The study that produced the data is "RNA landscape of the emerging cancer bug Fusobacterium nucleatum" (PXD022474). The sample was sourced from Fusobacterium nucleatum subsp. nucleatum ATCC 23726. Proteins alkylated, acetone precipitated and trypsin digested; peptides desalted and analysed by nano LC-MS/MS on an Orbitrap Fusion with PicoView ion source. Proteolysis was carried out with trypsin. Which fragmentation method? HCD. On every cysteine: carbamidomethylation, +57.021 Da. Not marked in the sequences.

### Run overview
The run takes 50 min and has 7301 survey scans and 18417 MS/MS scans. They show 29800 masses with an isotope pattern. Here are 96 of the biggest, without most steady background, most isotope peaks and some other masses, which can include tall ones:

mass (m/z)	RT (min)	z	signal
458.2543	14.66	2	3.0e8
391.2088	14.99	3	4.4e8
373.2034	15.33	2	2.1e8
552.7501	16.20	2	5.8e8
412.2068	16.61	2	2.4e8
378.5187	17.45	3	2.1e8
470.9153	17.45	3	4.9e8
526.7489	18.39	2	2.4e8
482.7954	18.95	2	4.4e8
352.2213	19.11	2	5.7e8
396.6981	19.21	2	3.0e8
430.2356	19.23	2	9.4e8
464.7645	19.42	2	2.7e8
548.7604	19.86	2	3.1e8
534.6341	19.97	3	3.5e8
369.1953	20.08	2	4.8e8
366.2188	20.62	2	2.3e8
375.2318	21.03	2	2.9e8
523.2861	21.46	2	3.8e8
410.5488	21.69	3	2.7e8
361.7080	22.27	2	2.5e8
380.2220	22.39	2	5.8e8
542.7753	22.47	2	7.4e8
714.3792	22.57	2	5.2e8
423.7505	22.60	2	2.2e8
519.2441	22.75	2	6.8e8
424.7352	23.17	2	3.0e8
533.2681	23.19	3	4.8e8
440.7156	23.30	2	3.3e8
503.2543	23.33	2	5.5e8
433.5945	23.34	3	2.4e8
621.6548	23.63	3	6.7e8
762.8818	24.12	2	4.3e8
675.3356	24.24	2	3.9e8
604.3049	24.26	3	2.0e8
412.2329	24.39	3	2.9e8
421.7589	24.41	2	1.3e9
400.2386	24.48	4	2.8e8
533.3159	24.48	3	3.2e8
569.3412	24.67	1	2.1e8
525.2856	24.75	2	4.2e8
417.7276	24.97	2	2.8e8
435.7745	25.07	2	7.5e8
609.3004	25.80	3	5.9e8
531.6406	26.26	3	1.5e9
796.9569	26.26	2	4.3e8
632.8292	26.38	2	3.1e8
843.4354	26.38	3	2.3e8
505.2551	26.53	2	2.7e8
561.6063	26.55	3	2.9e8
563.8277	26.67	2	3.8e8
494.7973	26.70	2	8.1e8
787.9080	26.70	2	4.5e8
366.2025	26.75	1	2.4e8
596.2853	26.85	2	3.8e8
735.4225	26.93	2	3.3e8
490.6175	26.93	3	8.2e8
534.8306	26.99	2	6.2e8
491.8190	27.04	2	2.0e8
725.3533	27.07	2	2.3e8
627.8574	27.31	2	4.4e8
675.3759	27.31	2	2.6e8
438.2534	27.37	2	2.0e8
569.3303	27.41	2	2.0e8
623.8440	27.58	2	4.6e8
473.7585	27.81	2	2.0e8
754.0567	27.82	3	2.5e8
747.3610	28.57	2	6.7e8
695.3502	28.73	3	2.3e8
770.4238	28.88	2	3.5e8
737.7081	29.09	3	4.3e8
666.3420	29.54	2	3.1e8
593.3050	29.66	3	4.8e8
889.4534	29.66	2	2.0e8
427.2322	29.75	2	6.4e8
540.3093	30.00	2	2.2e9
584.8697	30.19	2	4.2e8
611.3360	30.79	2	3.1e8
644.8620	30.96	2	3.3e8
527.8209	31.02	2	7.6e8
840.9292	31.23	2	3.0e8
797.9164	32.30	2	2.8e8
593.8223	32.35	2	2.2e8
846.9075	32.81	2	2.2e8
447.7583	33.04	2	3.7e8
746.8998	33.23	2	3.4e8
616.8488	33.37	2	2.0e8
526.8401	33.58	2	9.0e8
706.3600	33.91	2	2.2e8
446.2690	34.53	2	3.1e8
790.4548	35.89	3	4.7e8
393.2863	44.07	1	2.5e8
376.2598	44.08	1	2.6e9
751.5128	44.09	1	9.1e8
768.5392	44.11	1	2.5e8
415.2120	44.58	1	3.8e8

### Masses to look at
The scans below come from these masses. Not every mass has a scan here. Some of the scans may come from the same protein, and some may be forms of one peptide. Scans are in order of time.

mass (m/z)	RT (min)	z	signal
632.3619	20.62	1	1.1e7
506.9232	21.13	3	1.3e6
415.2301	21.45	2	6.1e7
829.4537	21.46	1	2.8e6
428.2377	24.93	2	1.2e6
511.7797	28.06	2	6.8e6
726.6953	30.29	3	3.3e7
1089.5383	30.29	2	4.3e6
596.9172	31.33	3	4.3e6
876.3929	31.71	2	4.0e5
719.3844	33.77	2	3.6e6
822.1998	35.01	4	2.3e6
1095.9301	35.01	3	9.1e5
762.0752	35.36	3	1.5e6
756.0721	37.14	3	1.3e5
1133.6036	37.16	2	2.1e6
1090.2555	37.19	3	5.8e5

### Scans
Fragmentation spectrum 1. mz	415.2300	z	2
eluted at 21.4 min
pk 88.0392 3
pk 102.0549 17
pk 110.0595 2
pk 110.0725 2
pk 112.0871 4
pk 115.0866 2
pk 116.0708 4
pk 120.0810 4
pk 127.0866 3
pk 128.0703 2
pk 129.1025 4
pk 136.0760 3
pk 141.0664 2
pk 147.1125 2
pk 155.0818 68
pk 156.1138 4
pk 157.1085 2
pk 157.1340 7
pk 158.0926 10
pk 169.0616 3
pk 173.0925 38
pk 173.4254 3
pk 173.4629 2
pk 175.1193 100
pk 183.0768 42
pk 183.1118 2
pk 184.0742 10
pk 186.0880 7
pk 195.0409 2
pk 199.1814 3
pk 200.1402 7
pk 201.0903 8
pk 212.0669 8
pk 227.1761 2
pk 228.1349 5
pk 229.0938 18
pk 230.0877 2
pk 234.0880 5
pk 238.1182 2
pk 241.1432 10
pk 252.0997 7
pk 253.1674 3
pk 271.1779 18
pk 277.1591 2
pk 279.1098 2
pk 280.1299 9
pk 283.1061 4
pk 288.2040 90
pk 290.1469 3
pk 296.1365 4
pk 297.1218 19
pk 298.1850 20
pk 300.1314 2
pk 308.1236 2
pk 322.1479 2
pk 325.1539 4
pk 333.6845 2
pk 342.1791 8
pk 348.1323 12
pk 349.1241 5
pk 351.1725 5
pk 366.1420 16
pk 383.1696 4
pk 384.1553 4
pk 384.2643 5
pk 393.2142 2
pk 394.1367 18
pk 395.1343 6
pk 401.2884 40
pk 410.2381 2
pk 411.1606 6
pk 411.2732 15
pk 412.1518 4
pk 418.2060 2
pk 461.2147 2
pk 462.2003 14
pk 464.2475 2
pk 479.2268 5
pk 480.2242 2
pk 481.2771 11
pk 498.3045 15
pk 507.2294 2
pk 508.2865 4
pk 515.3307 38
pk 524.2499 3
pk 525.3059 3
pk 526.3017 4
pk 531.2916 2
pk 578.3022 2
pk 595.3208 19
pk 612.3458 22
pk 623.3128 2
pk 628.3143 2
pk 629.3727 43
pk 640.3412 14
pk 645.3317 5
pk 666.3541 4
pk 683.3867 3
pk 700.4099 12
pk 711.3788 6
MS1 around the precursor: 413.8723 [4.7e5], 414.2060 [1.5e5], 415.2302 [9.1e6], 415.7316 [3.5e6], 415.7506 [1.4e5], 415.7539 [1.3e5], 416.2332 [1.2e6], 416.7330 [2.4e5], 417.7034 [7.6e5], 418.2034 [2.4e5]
Fragment annotation: 175.1193 y1, 288.2040 y2, 401.2884 y3, 515.3307 y4, 629.3727 y5, 700.4099 y6, 201.0903 b2, 157.1085 y1-H2O, 158.0926 y1-NH3, 271.1779 y2-NH3, 384.2643 y3-NH3, 498.3045 y4-NH3, 612.3458 y5-NH3, 683.3867 y6-NH3, 183.0768 b2-H2O, 297.1218 b3-H2O, 411.1606 b4-H2O, 412.1518 b4-NH3, 524.2499 b5-H2O, 102.0549 a1, 173.0925 a2, 186.0880 int AN, 199.1814 int IL-CO, 200.1402 int NI-CO, 227.1761 int IL, 228.1349 int NI, 229.0938 int NN, 300.1314 int ANN, 342.1791 int NNI, 112.0871 immonium R-NH3
What it could be:
#1 EANNILR	confident
Source protein: Cell division protein FtsZ (ftsZ, D5RBA6)

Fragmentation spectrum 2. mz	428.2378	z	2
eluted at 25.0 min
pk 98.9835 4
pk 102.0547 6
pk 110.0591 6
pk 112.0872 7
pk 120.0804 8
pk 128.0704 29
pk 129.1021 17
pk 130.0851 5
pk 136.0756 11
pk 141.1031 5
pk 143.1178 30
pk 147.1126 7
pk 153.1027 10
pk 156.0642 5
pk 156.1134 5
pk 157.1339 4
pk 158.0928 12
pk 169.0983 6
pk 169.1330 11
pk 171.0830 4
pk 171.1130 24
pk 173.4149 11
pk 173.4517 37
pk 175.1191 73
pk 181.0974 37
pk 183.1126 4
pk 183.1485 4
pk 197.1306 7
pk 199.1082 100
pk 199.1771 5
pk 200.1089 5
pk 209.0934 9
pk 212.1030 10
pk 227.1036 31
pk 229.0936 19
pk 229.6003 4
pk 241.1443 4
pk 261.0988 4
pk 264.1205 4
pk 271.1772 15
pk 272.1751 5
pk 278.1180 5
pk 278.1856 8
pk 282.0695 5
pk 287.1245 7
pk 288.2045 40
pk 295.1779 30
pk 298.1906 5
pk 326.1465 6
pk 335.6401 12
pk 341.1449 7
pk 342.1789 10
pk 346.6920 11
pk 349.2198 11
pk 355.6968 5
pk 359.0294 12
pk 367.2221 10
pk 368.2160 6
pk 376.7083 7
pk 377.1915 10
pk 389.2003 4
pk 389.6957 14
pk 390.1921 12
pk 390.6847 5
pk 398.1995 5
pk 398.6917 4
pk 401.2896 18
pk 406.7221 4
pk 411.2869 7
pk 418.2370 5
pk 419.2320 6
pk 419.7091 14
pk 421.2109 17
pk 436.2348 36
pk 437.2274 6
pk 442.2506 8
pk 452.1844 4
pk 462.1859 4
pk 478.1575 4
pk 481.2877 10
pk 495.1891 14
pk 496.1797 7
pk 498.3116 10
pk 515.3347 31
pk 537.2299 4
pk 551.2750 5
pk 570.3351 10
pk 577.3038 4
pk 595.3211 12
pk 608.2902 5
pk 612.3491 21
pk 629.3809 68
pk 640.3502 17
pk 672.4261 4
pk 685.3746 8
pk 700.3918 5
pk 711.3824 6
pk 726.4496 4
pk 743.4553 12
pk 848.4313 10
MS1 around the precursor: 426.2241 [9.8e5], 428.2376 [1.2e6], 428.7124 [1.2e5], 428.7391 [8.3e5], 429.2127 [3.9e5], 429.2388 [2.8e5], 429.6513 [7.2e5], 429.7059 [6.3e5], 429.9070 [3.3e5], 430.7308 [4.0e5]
Relative to scan 1, the neutral mass is about 26.02 Da heavier. Recurring here: that scan's y1, y2, y3, y4 and y5. Moved by the same mass: that scan's b2 to 227.1036.
Fragment annotation: 175.1191 y1, 288.2045 y2, 401.2896 y3, 515.3347 y4, 629.3809 y5, 156.0642 b1, 227.1036 b2, 341.1449 b3, 158.0928 y1-NH3, 271.1772 y2-NH3, 498.3116 y4-NH3, 612.3491 y5-NH3, 209.0934 b2-H2O, 128.0704 a1, 199.1082 a2, 419.2320 precursor-H2O²⁺, 342.1789 int NNI, 102.0547 immonium E, 112.0872 immonium R-NH3
What it could be:
#1 (+26)-EANNILR	probable
Source protein: Cell division protein FtsZ (ftsZ, D5RBA6)

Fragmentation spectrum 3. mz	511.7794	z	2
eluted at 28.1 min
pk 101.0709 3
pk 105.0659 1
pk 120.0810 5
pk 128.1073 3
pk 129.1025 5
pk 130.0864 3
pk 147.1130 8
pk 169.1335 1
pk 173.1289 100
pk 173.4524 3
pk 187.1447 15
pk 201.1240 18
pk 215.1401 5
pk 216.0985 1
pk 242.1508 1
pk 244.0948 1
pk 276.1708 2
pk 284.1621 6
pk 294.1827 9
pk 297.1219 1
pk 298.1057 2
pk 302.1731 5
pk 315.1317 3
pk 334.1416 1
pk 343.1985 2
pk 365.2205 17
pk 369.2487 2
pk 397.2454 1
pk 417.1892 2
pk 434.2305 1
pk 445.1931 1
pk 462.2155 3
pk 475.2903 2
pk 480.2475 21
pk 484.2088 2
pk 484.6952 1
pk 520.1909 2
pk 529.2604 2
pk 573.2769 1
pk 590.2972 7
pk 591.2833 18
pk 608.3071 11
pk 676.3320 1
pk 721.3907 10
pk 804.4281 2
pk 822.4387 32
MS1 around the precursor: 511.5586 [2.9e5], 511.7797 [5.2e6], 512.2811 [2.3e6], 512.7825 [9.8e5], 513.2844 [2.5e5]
Fragment annotation: 147.1130 y1, 294.1827 y2, 365.2205 y3, 480.2475 y4, 608.3071 y5, 721.3907 y6, 822.4387 y7, 201.1240 b2, 302.1731 b3, 129.1025 y1-H2O, 130.0864 y1-NH3, 276.1708 y2-H2O, 591.2833 y5-NH3, 804.4281 y7-H2O, 284.1621 b3-H2O, 397.2454 b4-H2O, 173.1289 a2, 187.1447 int IT-CO, 215.1401 int IT, 216.0985 int QN(deam)-CO, 242.1508 int LQ, 244.0948 int QN(deam), 315.1317 int QN(deam)A, 334.1416 int N(deam)AF, 343.1985 int TLQ, 101.0709 immonium Q, 120.0810 immonium F
What it could be:
#1 SITLQN(deam)AFK	confident
Source protein: Cell division protein FtsZ (ftsZ, D5RBA6)

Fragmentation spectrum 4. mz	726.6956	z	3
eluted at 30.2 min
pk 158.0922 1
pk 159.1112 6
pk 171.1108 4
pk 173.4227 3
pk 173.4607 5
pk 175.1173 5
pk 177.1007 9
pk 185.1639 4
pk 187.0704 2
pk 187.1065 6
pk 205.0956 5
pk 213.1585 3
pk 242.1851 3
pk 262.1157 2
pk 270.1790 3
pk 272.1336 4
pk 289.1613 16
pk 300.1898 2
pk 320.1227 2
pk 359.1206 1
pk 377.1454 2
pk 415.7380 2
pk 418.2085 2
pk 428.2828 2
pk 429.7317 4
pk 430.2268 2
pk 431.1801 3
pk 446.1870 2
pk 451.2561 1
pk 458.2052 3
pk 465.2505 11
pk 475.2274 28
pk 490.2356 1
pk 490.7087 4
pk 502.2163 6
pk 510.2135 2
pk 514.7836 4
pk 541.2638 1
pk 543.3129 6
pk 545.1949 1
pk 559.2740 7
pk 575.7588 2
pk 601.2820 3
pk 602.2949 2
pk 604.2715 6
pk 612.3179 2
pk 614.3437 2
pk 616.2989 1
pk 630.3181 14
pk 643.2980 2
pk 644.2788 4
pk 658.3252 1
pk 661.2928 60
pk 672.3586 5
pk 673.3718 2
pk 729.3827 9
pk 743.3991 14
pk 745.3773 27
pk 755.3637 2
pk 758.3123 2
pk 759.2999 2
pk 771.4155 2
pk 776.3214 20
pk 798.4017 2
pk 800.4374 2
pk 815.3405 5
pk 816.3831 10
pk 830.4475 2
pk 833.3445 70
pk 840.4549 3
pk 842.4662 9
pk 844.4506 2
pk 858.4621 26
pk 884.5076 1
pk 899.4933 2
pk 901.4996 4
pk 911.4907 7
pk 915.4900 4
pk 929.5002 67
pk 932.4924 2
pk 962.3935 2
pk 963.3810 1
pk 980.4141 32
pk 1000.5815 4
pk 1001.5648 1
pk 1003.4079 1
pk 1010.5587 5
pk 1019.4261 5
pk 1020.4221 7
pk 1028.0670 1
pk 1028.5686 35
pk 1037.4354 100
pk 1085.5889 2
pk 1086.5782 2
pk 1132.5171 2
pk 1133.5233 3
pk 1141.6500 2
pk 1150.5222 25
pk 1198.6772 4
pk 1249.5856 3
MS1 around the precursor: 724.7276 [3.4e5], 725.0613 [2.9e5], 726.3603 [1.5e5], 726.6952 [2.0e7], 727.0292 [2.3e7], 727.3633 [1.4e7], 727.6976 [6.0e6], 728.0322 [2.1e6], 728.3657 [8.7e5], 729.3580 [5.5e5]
Fragment annotation: 175.1173 y1, 289.1613 y2, 418.2085 y3, 475.2274 y4, 604.2715 y5, 661.2928 y6, 776.3214 y7, 833.3445 y8, 980.4141 y9, 490.7087 y9²⁺, 1037.4354 y10, 1150.5222 y11, 575.7588 y11²⁺, 1249.5856 y12, 187.1065 b2, 300.1898 b3, 428.2828 b4, 543.3129 b5, 745.3773 b7, 858.4621 b8, 429.7317 b8²⁺, 929.5002 b9, 465.2505 b9²⁺, 1028.5686 b10, 514.7836 b10²⁺, 1141.6500 b11, 1198.6772 b12, 673.3718 b13²⁺, 158.0922 y1-NH3, 272.1336 y2-NH3, 458.2052 y4-NH3, 758.3123 y7-H2O, 759.2999 y7-NH3, 815.3405 y8-H2O, 962.3935 y9-H2O, 963.3810 y9-NH3, 1019.4261 y10-H2O, 1020.4221 y10-NH3, 510.2135 y10-H2O²⁺, 1132.5171 y11-H2O, 616.2989 y12-H2O²⁺, 840.4549 b8-H2O, 911.4907 b9-H2O, 1010.5587 b10-H2O, 159.1112 a2, 901.4996 a9, 185.1639 int VL-CO, 187.0704 int GE, 213.1585 int VL, 242.1851 int LK, 320.1227 int FGD, 359.1206 int GDGE, 377.1454 int GFGD, 431.1801 int DSDI, 446.1870 int KDSD
What it could be:
#1 SVLKDSDIAVLGFGDGEGENR	confident
Source protein: Cell division protein FtsZ (ftsZ, D5RBA6)

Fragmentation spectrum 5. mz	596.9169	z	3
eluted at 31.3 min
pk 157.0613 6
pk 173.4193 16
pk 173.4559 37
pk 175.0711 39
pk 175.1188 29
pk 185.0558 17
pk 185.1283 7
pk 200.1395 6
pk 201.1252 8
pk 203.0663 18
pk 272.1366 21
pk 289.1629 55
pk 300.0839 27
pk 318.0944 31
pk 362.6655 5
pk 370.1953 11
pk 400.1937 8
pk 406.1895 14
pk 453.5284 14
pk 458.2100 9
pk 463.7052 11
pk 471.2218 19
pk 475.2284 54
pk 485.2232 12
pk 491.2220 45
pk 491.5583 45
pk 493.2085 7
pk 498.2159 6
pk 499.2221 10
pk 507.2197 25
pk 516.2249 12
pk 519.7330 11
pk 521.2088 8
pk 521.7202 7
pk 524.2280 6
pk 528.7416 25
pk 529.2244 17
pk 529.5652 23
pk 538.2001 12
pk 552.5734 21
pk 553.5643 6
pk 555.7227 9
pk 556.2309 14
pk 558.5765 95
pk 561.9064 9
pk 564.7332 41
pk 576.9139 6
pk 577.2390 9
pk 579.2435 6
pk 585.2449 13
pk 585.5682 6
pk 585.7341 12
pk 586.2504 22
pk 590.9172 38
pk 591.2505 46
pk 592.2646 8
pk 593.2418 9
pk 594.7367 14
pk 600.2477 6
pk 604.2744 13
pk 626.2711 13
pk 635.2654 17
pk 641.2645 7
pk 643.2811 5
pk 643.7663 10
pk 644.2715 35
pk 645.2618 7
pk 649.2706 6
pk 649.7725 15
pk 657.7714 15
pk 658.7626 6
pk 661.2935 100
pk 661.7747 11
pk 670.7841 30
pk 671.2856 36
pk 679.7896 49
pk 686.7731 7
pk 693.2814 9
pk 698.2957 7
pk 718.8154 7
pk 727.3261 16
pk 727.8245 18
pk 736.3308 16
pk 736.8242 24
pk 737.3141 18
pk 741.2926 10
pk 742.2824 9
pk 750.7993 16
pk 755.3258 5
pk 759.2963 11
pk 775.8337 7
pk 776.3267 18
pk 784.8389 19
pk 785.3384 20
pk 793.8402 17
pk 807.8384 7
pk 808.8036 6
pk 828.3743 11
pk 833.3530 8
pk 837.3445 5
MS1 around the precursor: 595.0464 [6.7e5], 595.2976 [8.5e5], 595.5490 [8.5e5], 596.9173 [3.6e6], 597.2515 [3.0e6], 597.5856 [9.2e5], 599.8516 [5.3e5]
Fragment annotation: nothing assigned
What it could be: unassigned

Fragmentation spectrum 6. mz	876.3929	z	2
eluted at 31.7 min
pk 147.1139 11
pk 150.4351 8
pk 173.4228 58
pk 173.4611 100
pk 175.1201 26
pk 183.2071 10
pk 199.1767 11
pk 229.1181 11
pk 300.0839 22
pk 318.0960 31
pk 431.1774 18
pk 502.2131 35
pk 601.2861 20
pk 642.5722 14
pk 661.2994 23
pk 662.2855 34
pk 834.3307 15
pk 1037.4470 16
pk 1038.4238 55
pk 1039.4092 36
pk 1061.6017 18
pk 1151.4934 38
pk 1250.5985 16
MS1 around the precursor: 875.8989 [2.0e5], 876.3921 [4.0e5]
Fragment annotation: 175.1201 y1, 662.2855 y6, 834.3307 y8, 1038.4238 y10, 1151.4934 y11, 661.2994 y13²⁺, 318.0960 b3, 431.1774 b4, 502.2131 b5, 601.2861 b6, 300.0839 b3-H2O, 229.1181 int DI
What it could be:
#1 DSDIAVLGFGDGEGEN(deam)R	probable
Source protein: Cell division protein FtsZ (ftsZ, D5RBA6)

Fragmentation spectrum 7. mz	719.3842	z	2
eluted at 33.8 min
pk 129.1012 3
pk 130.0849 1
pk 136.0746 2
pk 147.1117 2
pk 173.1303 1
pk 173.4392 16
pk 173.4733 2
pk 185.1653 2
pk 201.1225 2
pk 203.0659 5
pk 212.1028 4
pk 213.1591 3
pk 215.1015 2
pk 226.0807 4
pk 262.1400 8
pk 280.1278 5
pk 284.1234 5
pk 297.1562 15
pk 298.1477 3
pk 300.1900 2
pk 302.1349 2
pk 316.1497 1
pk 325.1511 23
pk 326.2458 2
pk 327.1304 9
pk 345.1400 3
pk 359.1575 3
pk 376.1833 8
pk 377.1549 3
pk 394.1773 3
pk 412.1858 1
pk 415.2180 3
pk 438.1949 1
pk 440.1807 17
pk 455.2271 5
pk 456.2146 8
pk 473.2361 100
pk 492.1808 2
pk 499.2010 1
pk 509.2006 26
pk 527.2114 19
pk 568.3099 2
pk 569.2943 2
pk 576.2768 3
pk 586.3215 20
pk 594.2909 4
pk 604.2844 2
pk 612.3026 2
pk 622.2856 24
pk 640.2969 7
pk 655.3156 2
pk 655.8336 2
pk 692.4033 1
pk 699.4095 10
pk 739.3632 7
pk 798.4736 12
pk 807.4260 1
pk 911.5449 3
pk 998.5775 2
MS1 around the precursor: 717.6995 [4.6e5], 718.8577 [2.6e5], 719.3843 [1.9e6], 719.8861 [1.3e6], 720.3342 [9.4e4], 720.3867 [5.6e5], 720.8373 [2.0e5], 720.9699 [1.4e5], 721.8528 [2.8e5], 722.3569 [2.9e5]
Fragment annotation: 147.1117 y1, 262.1400 y2, 376.1833 y3, 473.2361 y4, 586.3215 y5, 699.4095 y6, 798.4736 y7, 998.5775 y9, 226.0807 b2, 325.1511 b3, 440.1807 b4, 527.2114 b5, 640.2969 b6, 739.3632 b7, 129.1012 y1-H2O, 130.0849 y1-NH3, 359.1575 y3-NH3, 455.2271 y4-H2O, 456.2146 y4-NH3, 568.3099 y5-H2O, 569.2943 y5-NH3, 509.2006 b5-H2O, 622.2856 b6-H2O, 297.1562 a3, 412.1858 a4, 612.3026 a6, 173.1303 int SL-CO, 185.1653 int LV-CO, 201.1225 int SL, 203.0659 int DS, 212.1028 int PN, 213.1591 int LV, 215.1015 int VD, 284.1234 int VDS-H2O, 300.1900 int SLV, 302.1349 int VDS, 316.1497 int DSL, 326.2458 int LVI, 327.1304 int PND, 415.2180 int VDSL
What it could be:
#1 (pyro)-QNVDSLVIIPNDK	confident
Source protein: Cell division protein FtsZ (ftsZ, D5RBA6)

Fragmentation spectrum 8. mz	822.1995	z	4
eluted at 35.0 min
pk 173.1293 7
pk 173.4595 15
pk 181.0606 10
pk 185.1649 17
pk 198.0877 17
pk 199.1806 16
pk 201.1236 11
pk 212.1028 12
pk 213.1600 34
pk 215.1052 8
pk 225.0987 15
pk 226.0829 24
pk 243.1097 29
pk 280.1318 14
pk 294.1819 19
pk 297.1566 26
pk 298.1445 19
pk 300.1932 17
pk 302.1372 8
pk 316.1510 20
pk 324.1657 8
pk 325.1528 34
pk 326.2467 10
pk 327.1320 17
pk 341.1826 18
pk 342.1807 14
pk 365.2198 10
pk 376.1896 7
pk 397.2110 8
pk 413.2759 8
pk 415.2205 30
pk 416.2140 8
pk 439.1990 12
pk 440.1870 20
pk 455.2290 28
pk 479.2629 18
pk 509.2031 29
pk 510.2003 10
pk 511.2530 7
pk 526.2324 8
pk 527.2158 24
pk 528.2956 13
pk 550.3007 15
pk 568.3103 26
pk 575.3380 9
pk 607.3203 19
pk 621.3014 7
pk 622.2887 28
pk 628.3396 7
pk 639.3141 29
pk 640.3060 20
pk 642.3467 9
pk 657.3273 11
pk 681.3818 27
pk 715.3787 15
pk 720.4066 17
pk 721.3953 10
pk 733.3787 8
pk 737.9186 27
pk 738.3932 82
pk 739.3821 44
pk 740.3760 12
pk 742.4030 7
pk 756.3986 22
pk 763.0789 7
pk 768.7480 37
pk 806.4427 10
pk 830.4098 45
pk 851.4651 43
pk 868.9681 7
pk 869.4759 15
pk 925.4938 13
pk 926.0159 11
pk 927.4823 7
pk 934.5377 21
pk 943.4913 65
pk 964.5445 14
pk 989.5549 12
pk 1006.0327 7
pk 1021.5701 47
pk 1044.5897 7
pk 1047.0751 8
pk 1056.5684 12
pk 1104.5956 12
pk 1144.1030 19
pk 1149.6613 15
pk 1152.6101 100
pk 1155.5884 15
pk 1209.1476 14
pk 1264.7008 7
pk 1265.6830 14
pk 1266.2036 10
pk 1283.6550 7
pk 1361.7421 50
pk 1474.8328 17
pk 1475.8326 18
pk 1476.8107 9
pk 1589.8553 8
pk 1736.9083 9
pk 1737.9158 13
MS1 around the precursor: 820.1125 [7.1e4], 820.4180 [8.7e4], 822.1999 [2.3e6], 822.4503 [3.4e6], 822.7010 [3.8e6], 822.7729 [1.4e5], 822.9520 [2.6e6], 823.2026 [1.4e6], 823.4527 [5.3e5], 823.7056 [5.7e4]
Fragment annotation: 294.1819 y2, 365.2198 y3, 479.2629 y4, 607.3203 y5, 720.4066 y6, 934.5377 y8, 1021.5701 y9, 1149.6613 y10, 575.3380 y10²⁺, 1264.7008 y11, 1361.7421 y12, 681.3818 y12²⁺, 1474.8328 y13, 737.9186 y13²⁺, 1589.8553 y14, 1736.9083 y15, 868.9681 y15²⁺, 989.5549 y17²⁺, 1047.0751 y18²⁺, 1152.6101 y20²⁺, 768.7480 y20³⁺, 1209.1476 y21²⁺, 806.4427 y21³⁺, 243.1097 b2, 342.1807 b3, 657.3273 b6, 756.3986 b7, 869.4759 b8, 1144.1030 y20-NH3²⁺, 225.0987 b2-H2O, 226.0829 b2-NH3, 324.1657 b3-H2O, 325.1528 b3-NH3, 439.1990 b4-H2O, 526.2324 b5-H2O, 527.2158 b5-NH3, 639.3141 b6-H2O, 851.4651 b8-H2O, 964.5445 b9-H2O, 173.1293 int SL-CO, 185.1649 int LV-CO, 201.1236 int SL, 212.1028 int PN, 213.1600 int LV, 215.1052 int VD, 300.1932 int SLV, 302.1372 int VDS, 316.1510 int DSL, 326.2467 int LVI, 327.1320 int PND, 341.1826 int PDK, 376.1896 int LFD, 413.2759 int SLVI, 415.2205 int VDSL, 455.2290 int PNDK, 568.3103 int PNDKL, 642.3467 int PDKSIT, 715.3787 int PNDKLF, 1475.8326 y13+i, 1737.9158 y15+i
What it could be:
#1 QNVDSLVIIPNDKLFDLPDKSITLQNAFK	confident
Source protein: Cell division protein FtsZ (ftsZ, D5RBA6)

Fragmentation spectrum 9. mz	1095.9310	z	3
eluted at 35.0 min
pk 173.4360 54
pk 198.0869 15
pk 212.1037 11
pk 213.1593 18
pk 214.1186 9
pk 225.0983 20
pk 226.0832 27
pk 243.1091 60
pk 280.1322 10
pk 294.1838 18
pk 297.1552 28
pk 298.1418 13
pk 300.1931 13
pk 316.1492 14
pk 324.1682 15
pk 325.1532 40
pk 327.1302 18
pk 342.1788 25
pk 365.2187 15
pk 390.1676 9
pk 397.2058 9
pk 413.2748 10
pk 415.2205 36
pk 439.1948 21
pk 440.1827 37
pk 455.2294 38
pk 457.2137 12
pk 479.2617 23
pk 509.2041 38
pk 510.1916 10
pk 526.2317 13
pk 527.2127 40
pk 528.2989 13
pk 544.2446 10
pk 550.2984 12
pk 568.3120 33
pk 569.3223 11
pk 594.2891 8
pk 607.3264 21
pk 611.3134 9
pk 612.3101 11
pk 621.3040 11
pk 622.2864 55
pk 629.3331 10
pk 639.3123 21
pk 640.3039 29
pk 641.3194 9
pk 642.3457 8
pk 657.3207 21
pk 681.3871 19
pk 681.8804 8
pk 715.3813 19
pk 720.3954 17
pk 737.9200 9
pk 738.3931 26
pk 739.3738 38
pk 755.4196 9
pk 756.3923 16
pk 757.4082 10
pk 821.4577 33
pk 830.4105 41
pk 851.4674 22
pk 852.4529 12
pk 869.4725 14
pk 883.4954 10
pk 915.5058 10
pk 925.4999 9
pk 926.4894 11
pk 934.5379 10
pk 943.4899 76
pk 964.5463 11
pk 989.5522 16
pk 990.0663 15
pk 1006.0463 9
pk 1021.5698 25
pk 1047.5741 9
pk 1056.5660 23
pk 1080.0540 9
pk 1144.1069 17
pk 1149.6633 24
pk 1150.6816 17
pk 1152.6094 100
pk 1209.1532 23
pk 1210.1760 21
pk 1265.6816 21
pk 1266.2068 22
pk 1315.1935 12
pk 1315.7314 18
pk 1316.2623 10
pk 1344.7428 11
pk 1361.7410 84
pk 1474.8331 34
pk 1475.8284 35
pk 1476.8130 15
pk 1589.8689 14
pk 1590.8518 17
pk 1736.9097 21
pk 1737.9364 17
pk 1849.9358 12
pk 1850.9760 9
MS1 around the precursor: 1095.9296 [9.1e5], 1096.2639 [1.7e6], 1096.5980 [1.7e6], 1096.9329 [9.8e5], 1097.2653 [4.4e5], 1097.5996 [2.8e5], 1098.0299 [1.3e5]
The same neutral mass as scan 8, in a different charge state and at about the same time. The peaks in common include that scan's y12²⁺, y13, y13²⁺, y14, y15, y17²⁺, y20²⁺ and y21²⁺.
Fragment annotation: 294.1838 y2, 365.2187 y3, 479.2617 y4, 607.3264 y5, 720.3954 y6, 821.4577 y7, 934.5379 y8, 1021.5698 y9, 1149.6633 y10, 1361.7410 y12, 681.3871 y12²⁺, 1474.8331 y13, 737.9200 y13²⁺, 1589.8689 y14, 1736.9097 y15, 925.4999 y16²⁺, 989.5522 y17²⁺, 1152.6094 y20²⁺, 1209.1532 y21²⁺, 1265.6816 y22²⁺, 243.1091 b2, 342.1788 b3, 544.2446 b5, 657.3207 b6, 756.3923 b7, 869.4725 b8, 1144.1069 y20-NH3²⁺, 225.0983 b2-H2O, 226.0832 b2-NH3, 324.1682 b3-H2O, 325.1532 b3-NH3, 439.1948 b4-H2O, 440.1827 b4-NH3, 526.2317 b5-H2O, 527.2127 b5-NH3, 639.3123 b6-H2O, 640.3039 b6-NH3, 739.3738 b7-NH3, 851.4674 b8-H2O, 852.4529 b8-NH3, 964.5463 b9-H2O, 212.1037 int PN, 213.1593 int LV, 214.1186 int NV, 298.1418 int DSL-H2O, 300.1931 int SLV, 316.1492 int DSL, 327.1302 int PND, 413.2748 int SLVI, 415.2205 int VDSL, 568.3120 int PNDKL, 642.3457 int PDKSIT, 715.3813 int PNDKLF, 1475.8284 y13+i
What it could be:
#1 QNVDSLVIIPNDKLFDLPDKSITLQNAFK	confident
Source protein: Cell division protein FtsZ (ftsZ, D5RBA6)

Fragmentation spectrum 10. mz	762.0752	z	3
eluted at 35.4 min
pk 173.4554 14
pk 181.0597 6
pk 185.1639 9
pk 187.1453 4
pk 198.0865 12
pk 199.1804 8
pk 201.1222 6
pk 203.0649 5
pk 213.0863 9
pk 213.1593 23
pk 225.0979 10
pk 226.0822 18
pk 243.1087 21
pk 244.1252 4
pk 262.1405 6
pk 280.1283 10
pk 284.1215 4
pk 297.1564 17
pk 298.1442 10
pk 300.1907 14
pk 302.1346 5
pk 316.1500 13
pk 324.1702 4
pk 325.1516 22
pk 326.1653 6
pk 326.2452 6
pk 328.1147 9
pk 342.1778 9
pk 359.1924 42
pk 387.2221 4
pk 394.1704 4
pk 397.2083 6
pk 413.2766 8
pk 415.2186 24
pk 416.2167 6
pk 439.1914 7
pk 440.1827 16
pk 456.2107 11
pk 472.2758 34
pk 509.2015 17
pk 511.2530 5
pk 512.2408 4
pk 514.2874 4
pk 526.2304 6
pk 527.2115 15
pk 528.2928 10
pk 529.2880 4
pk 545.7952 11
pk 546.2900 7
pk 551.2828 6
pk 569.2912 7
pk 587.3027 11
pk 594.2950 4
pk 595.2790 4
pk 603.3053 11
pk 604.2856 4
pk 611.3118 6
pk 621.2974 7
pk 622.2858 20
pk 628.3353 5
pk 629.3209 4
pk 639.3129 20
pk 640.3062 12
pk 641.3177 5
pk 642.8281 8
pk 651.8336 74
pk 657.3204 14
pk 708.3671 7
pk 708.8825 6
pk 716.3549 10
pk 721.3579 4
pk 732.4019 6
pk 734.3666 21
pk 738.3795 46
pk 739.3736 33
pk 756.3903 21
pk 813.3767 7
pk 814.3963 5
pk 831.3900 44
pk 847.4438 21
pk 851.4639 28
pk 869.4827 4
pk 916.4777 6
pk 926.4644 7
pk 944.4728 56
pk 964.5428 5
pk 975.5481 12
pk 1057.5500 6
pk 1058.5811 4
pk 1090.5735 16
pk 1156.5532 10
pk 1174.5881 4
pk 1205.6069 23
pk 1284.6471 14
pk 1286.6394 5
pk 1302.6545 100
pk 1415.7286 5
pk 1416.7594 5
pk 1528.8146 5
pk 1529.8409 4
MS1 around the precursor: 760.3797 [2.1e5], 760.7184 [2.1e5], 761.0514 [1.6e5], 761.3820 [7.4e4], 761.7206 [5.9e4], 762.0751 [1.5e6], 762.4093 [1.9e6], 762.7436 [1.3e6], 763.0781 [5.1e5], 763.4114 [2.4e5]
Against scan 8, this peptide measures about 1001.57 Da lighter. The peaks in common include that scan's b2, b3, b6, b7 and b8. Moved by the same mass, divided by the ion's charge: that scan's y20²⁺ to 651.8336 (y11²⁺ here), y21²⁺ to 708.3671 (y12²⁺ here).
Fragment annotation: 262.1405 y2, 359.1924 y3, 472.2758 y4, 587.3027 y5, 734.3666 y6, 847.4438 y7, 975.5481 y8, 1090.5735 y9, 545.7952 y9²⁺, 1205.6069 y10, 603.3053 y10²⁺, 1302.6545 y11, 651.8336 y11²⁺, 1415.7286 y12, 708.3671 y12²⁺, 1528.8146 y13, 243.1087 b2, 342.1778 b3, 657.3204 b6, 756.3903 b7, 869.4827 b8, 244.1252 y2-H2O, 569.2912 y5-H2O, 716.3549 y6-H2O, 415.2186 y7-H2O²⁺, 594.2950 y10-H2O²⁺, 1284.6471 y11-H2O, 642.8281 y11-H2O²⁺, 225.0979 b2-H2O, 226.0822 b2-NH3, 324.1702 b3-H2O, 325.1516 b3-NH3, 439.1914 b4-H2O, 440.1827 b4-NH3, 526.2304 b5-H2O, 527.2115 b5-NH3, 639.3129 b6-H2O, 738.3795 b7-H2O, 739.3736 b7-NH3, 851.4639 b8-H2O, 964.5428 b9-H2O, 629.3209 a6, 185.1639 int LV-CO, 201.1222 int SL, 203.0649 int DS, 213.0863 int PN(deam), 213.1593 int LV, 284.1215 int VDS-H2O, 300.1907 int SLV, 302.1346 int VDS, 316.1500 int DSL, 326.2452 int LVI, 328.1147 int PN(deam)D, 413.2766 int SLVI, 456.2107 int PN(deam)DK
What it could be:
#1 QNVDSLVIIPN(deam)DKLFDLPDK	confident
Source protein: Cell division protein FtsZ (ftsZ, D5RBA6)

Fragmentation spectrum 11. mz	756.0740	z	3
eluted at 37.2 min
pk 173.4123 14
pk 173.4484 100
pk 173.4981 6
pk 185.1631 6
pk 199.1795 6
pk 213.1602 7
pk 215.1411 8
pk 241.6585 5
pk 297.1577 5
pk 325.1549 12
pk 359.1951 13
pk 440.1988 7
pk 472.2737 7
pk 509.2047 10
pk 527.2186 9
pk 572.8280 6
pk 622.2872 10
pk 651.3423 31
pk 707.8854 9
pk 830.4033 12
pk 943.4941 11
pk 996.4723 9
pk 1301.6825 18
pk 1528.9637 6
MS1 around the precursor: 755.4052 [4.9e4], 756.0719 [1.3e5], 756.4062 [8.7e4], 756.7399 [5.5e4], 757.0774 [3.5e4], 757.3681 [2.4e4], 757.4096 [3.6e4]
Against scan 7, the neutral mass is about 828.45 Da heavier. Shared peaks include that scan's b3 and b5. Shifted by that mass: that scan's y4 to 1301.6825 (y11 here).
Fragment annotation: 359.1951 y3, 472.2737 y4, 1301.6825 y11, 651.3423 y11²⁺, 707.8854 y12²⁺, 325.1549 b3, 527.2186 b5, 509.2047 b5-H2O, 622.2872 b6-H2O, 297.1577 a3
What it could be:
#1 (pyro)-QNVDSLVIIPNDKLFDLPDK	probable
Source protein: Cell division protein FtsZ (ftsZ, D5RBA6)

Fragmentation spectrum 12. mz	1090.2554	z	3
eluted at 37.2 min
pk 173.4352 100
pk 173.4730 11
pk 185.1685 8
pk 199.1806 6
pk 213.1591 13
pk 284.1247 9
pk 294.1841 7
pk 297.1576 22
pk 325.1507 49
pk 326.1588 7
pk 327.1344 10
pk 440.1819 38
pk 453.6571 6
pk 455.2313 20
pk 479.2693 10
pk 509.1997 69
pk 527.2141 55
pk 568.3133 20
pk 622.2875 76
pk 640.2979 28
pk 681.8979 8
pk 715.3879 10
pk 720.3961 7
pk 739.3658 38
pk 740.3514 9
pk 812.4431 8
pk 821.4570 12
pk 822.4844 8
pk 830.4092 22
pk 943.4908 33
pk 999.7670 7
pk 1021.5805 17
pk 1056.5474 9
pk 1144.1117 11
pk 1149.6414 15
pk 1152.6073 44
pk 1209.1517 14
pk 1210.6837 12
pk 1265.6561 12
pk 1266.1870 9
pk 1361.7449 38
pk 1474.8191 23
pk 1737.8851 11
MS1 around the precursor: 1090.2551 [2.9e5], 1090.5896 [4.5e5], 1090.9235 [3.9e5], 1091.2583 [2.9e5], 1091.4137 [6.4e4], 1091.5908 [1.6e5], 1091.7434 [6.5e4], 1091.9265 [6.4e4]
Relative to scan 8, the neutral mass is about 17.02 Da lighter. Shared peaks include scan 8's y4, y6, y9, y10, y12, y13, y20²⁺ and y21²⁺. Moved by the same mass: that scan's b3 to 325.1507, b6 to 640.2979, b7 to 739.3658.
Fragment annotation: 294.1841 y2, 479.2693 y4, 720.3961 y6, 821.4570 y7, 1021.5805 y9, 1149.6414 y10, 1361.7449 y12, 1474.8191 y13, 1152.6073 y20²⁺, 1209.1517 y21²⁺, 325.1507 b3, 440.1819 b4, 527.2141 b5, 640.2979 b6, 739.3658 b7, 1144.1117 y20-NH3²⁺, 509.1997 b5-H2O, 622.2875 b6-H2O, 1266.1870 b23-H2O²⁺, 297.1576 a3, 213.1591 int LV, 327.1344 int PND, 568.3133 int PNDKL
What it could be:
#1 (pyro)-QNVDSLVIIPNDKLFDLPDKSITLQNAFK	confident
Source protein: Cell division protein FtsZ (ftsZ, D5RBA6)

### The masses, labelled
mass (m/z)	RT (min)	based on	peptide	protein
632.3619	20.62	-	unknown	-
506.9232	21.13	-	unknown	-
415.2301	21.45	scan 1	EANNILR	ftsZ
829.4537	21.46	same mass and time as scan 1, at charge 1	EANNILR	ftsZ
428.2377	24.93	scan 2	(+26)-EANNILR	ftsZ
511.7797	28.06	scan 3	SITLQN(deam)AFK	ftsZ
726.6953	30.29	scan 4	SVLKDSDIAVLGFGDGEGENR	ftsZ
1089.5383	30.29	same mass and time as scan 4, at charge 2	SVLKDSDIAVLGFGDGEGENR	ftsZ
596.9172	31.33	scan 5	unknown	-
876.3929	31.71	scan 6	DSDIAVLGFGDGEGEN(deam)R	ftsZ
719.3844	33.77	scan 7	(pyro)-QNVDSLVIIPNDK	ftsZ
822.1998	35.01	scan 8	QNVDSLVIIPNDKLFDLPDKSITLQNAFK	ftsZ
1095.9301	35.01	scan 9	QNVDSLVIIPNDKLFDLPDKSITLQNAFK	ftsZ
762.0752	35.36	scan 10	QNVDSLVIIPN(deam)DKLFDLPDK	ftsZ
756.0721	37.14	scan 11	(pyro)-QNVDSLVIIPNDKLFDLPDK	ftsZ
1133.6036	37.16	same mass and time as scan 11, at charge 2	(pyro)-QNVDSLVIIPNDKLFDLPDK	ftsZ
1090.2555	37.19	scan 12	(pyro)-QNVDSLVIIPNDKLFDLPDKSITLQNAFK	ftsZ

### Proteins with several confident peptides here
- Scans 1, 2, 3, 4, 6, 7, 8, 9, 10, 11 and 12: 7 peptides of Cell division protein FtsZ (ftsZ, D5RBA6). These scans cover residues 153-188 and 213-233 of its 360 residues.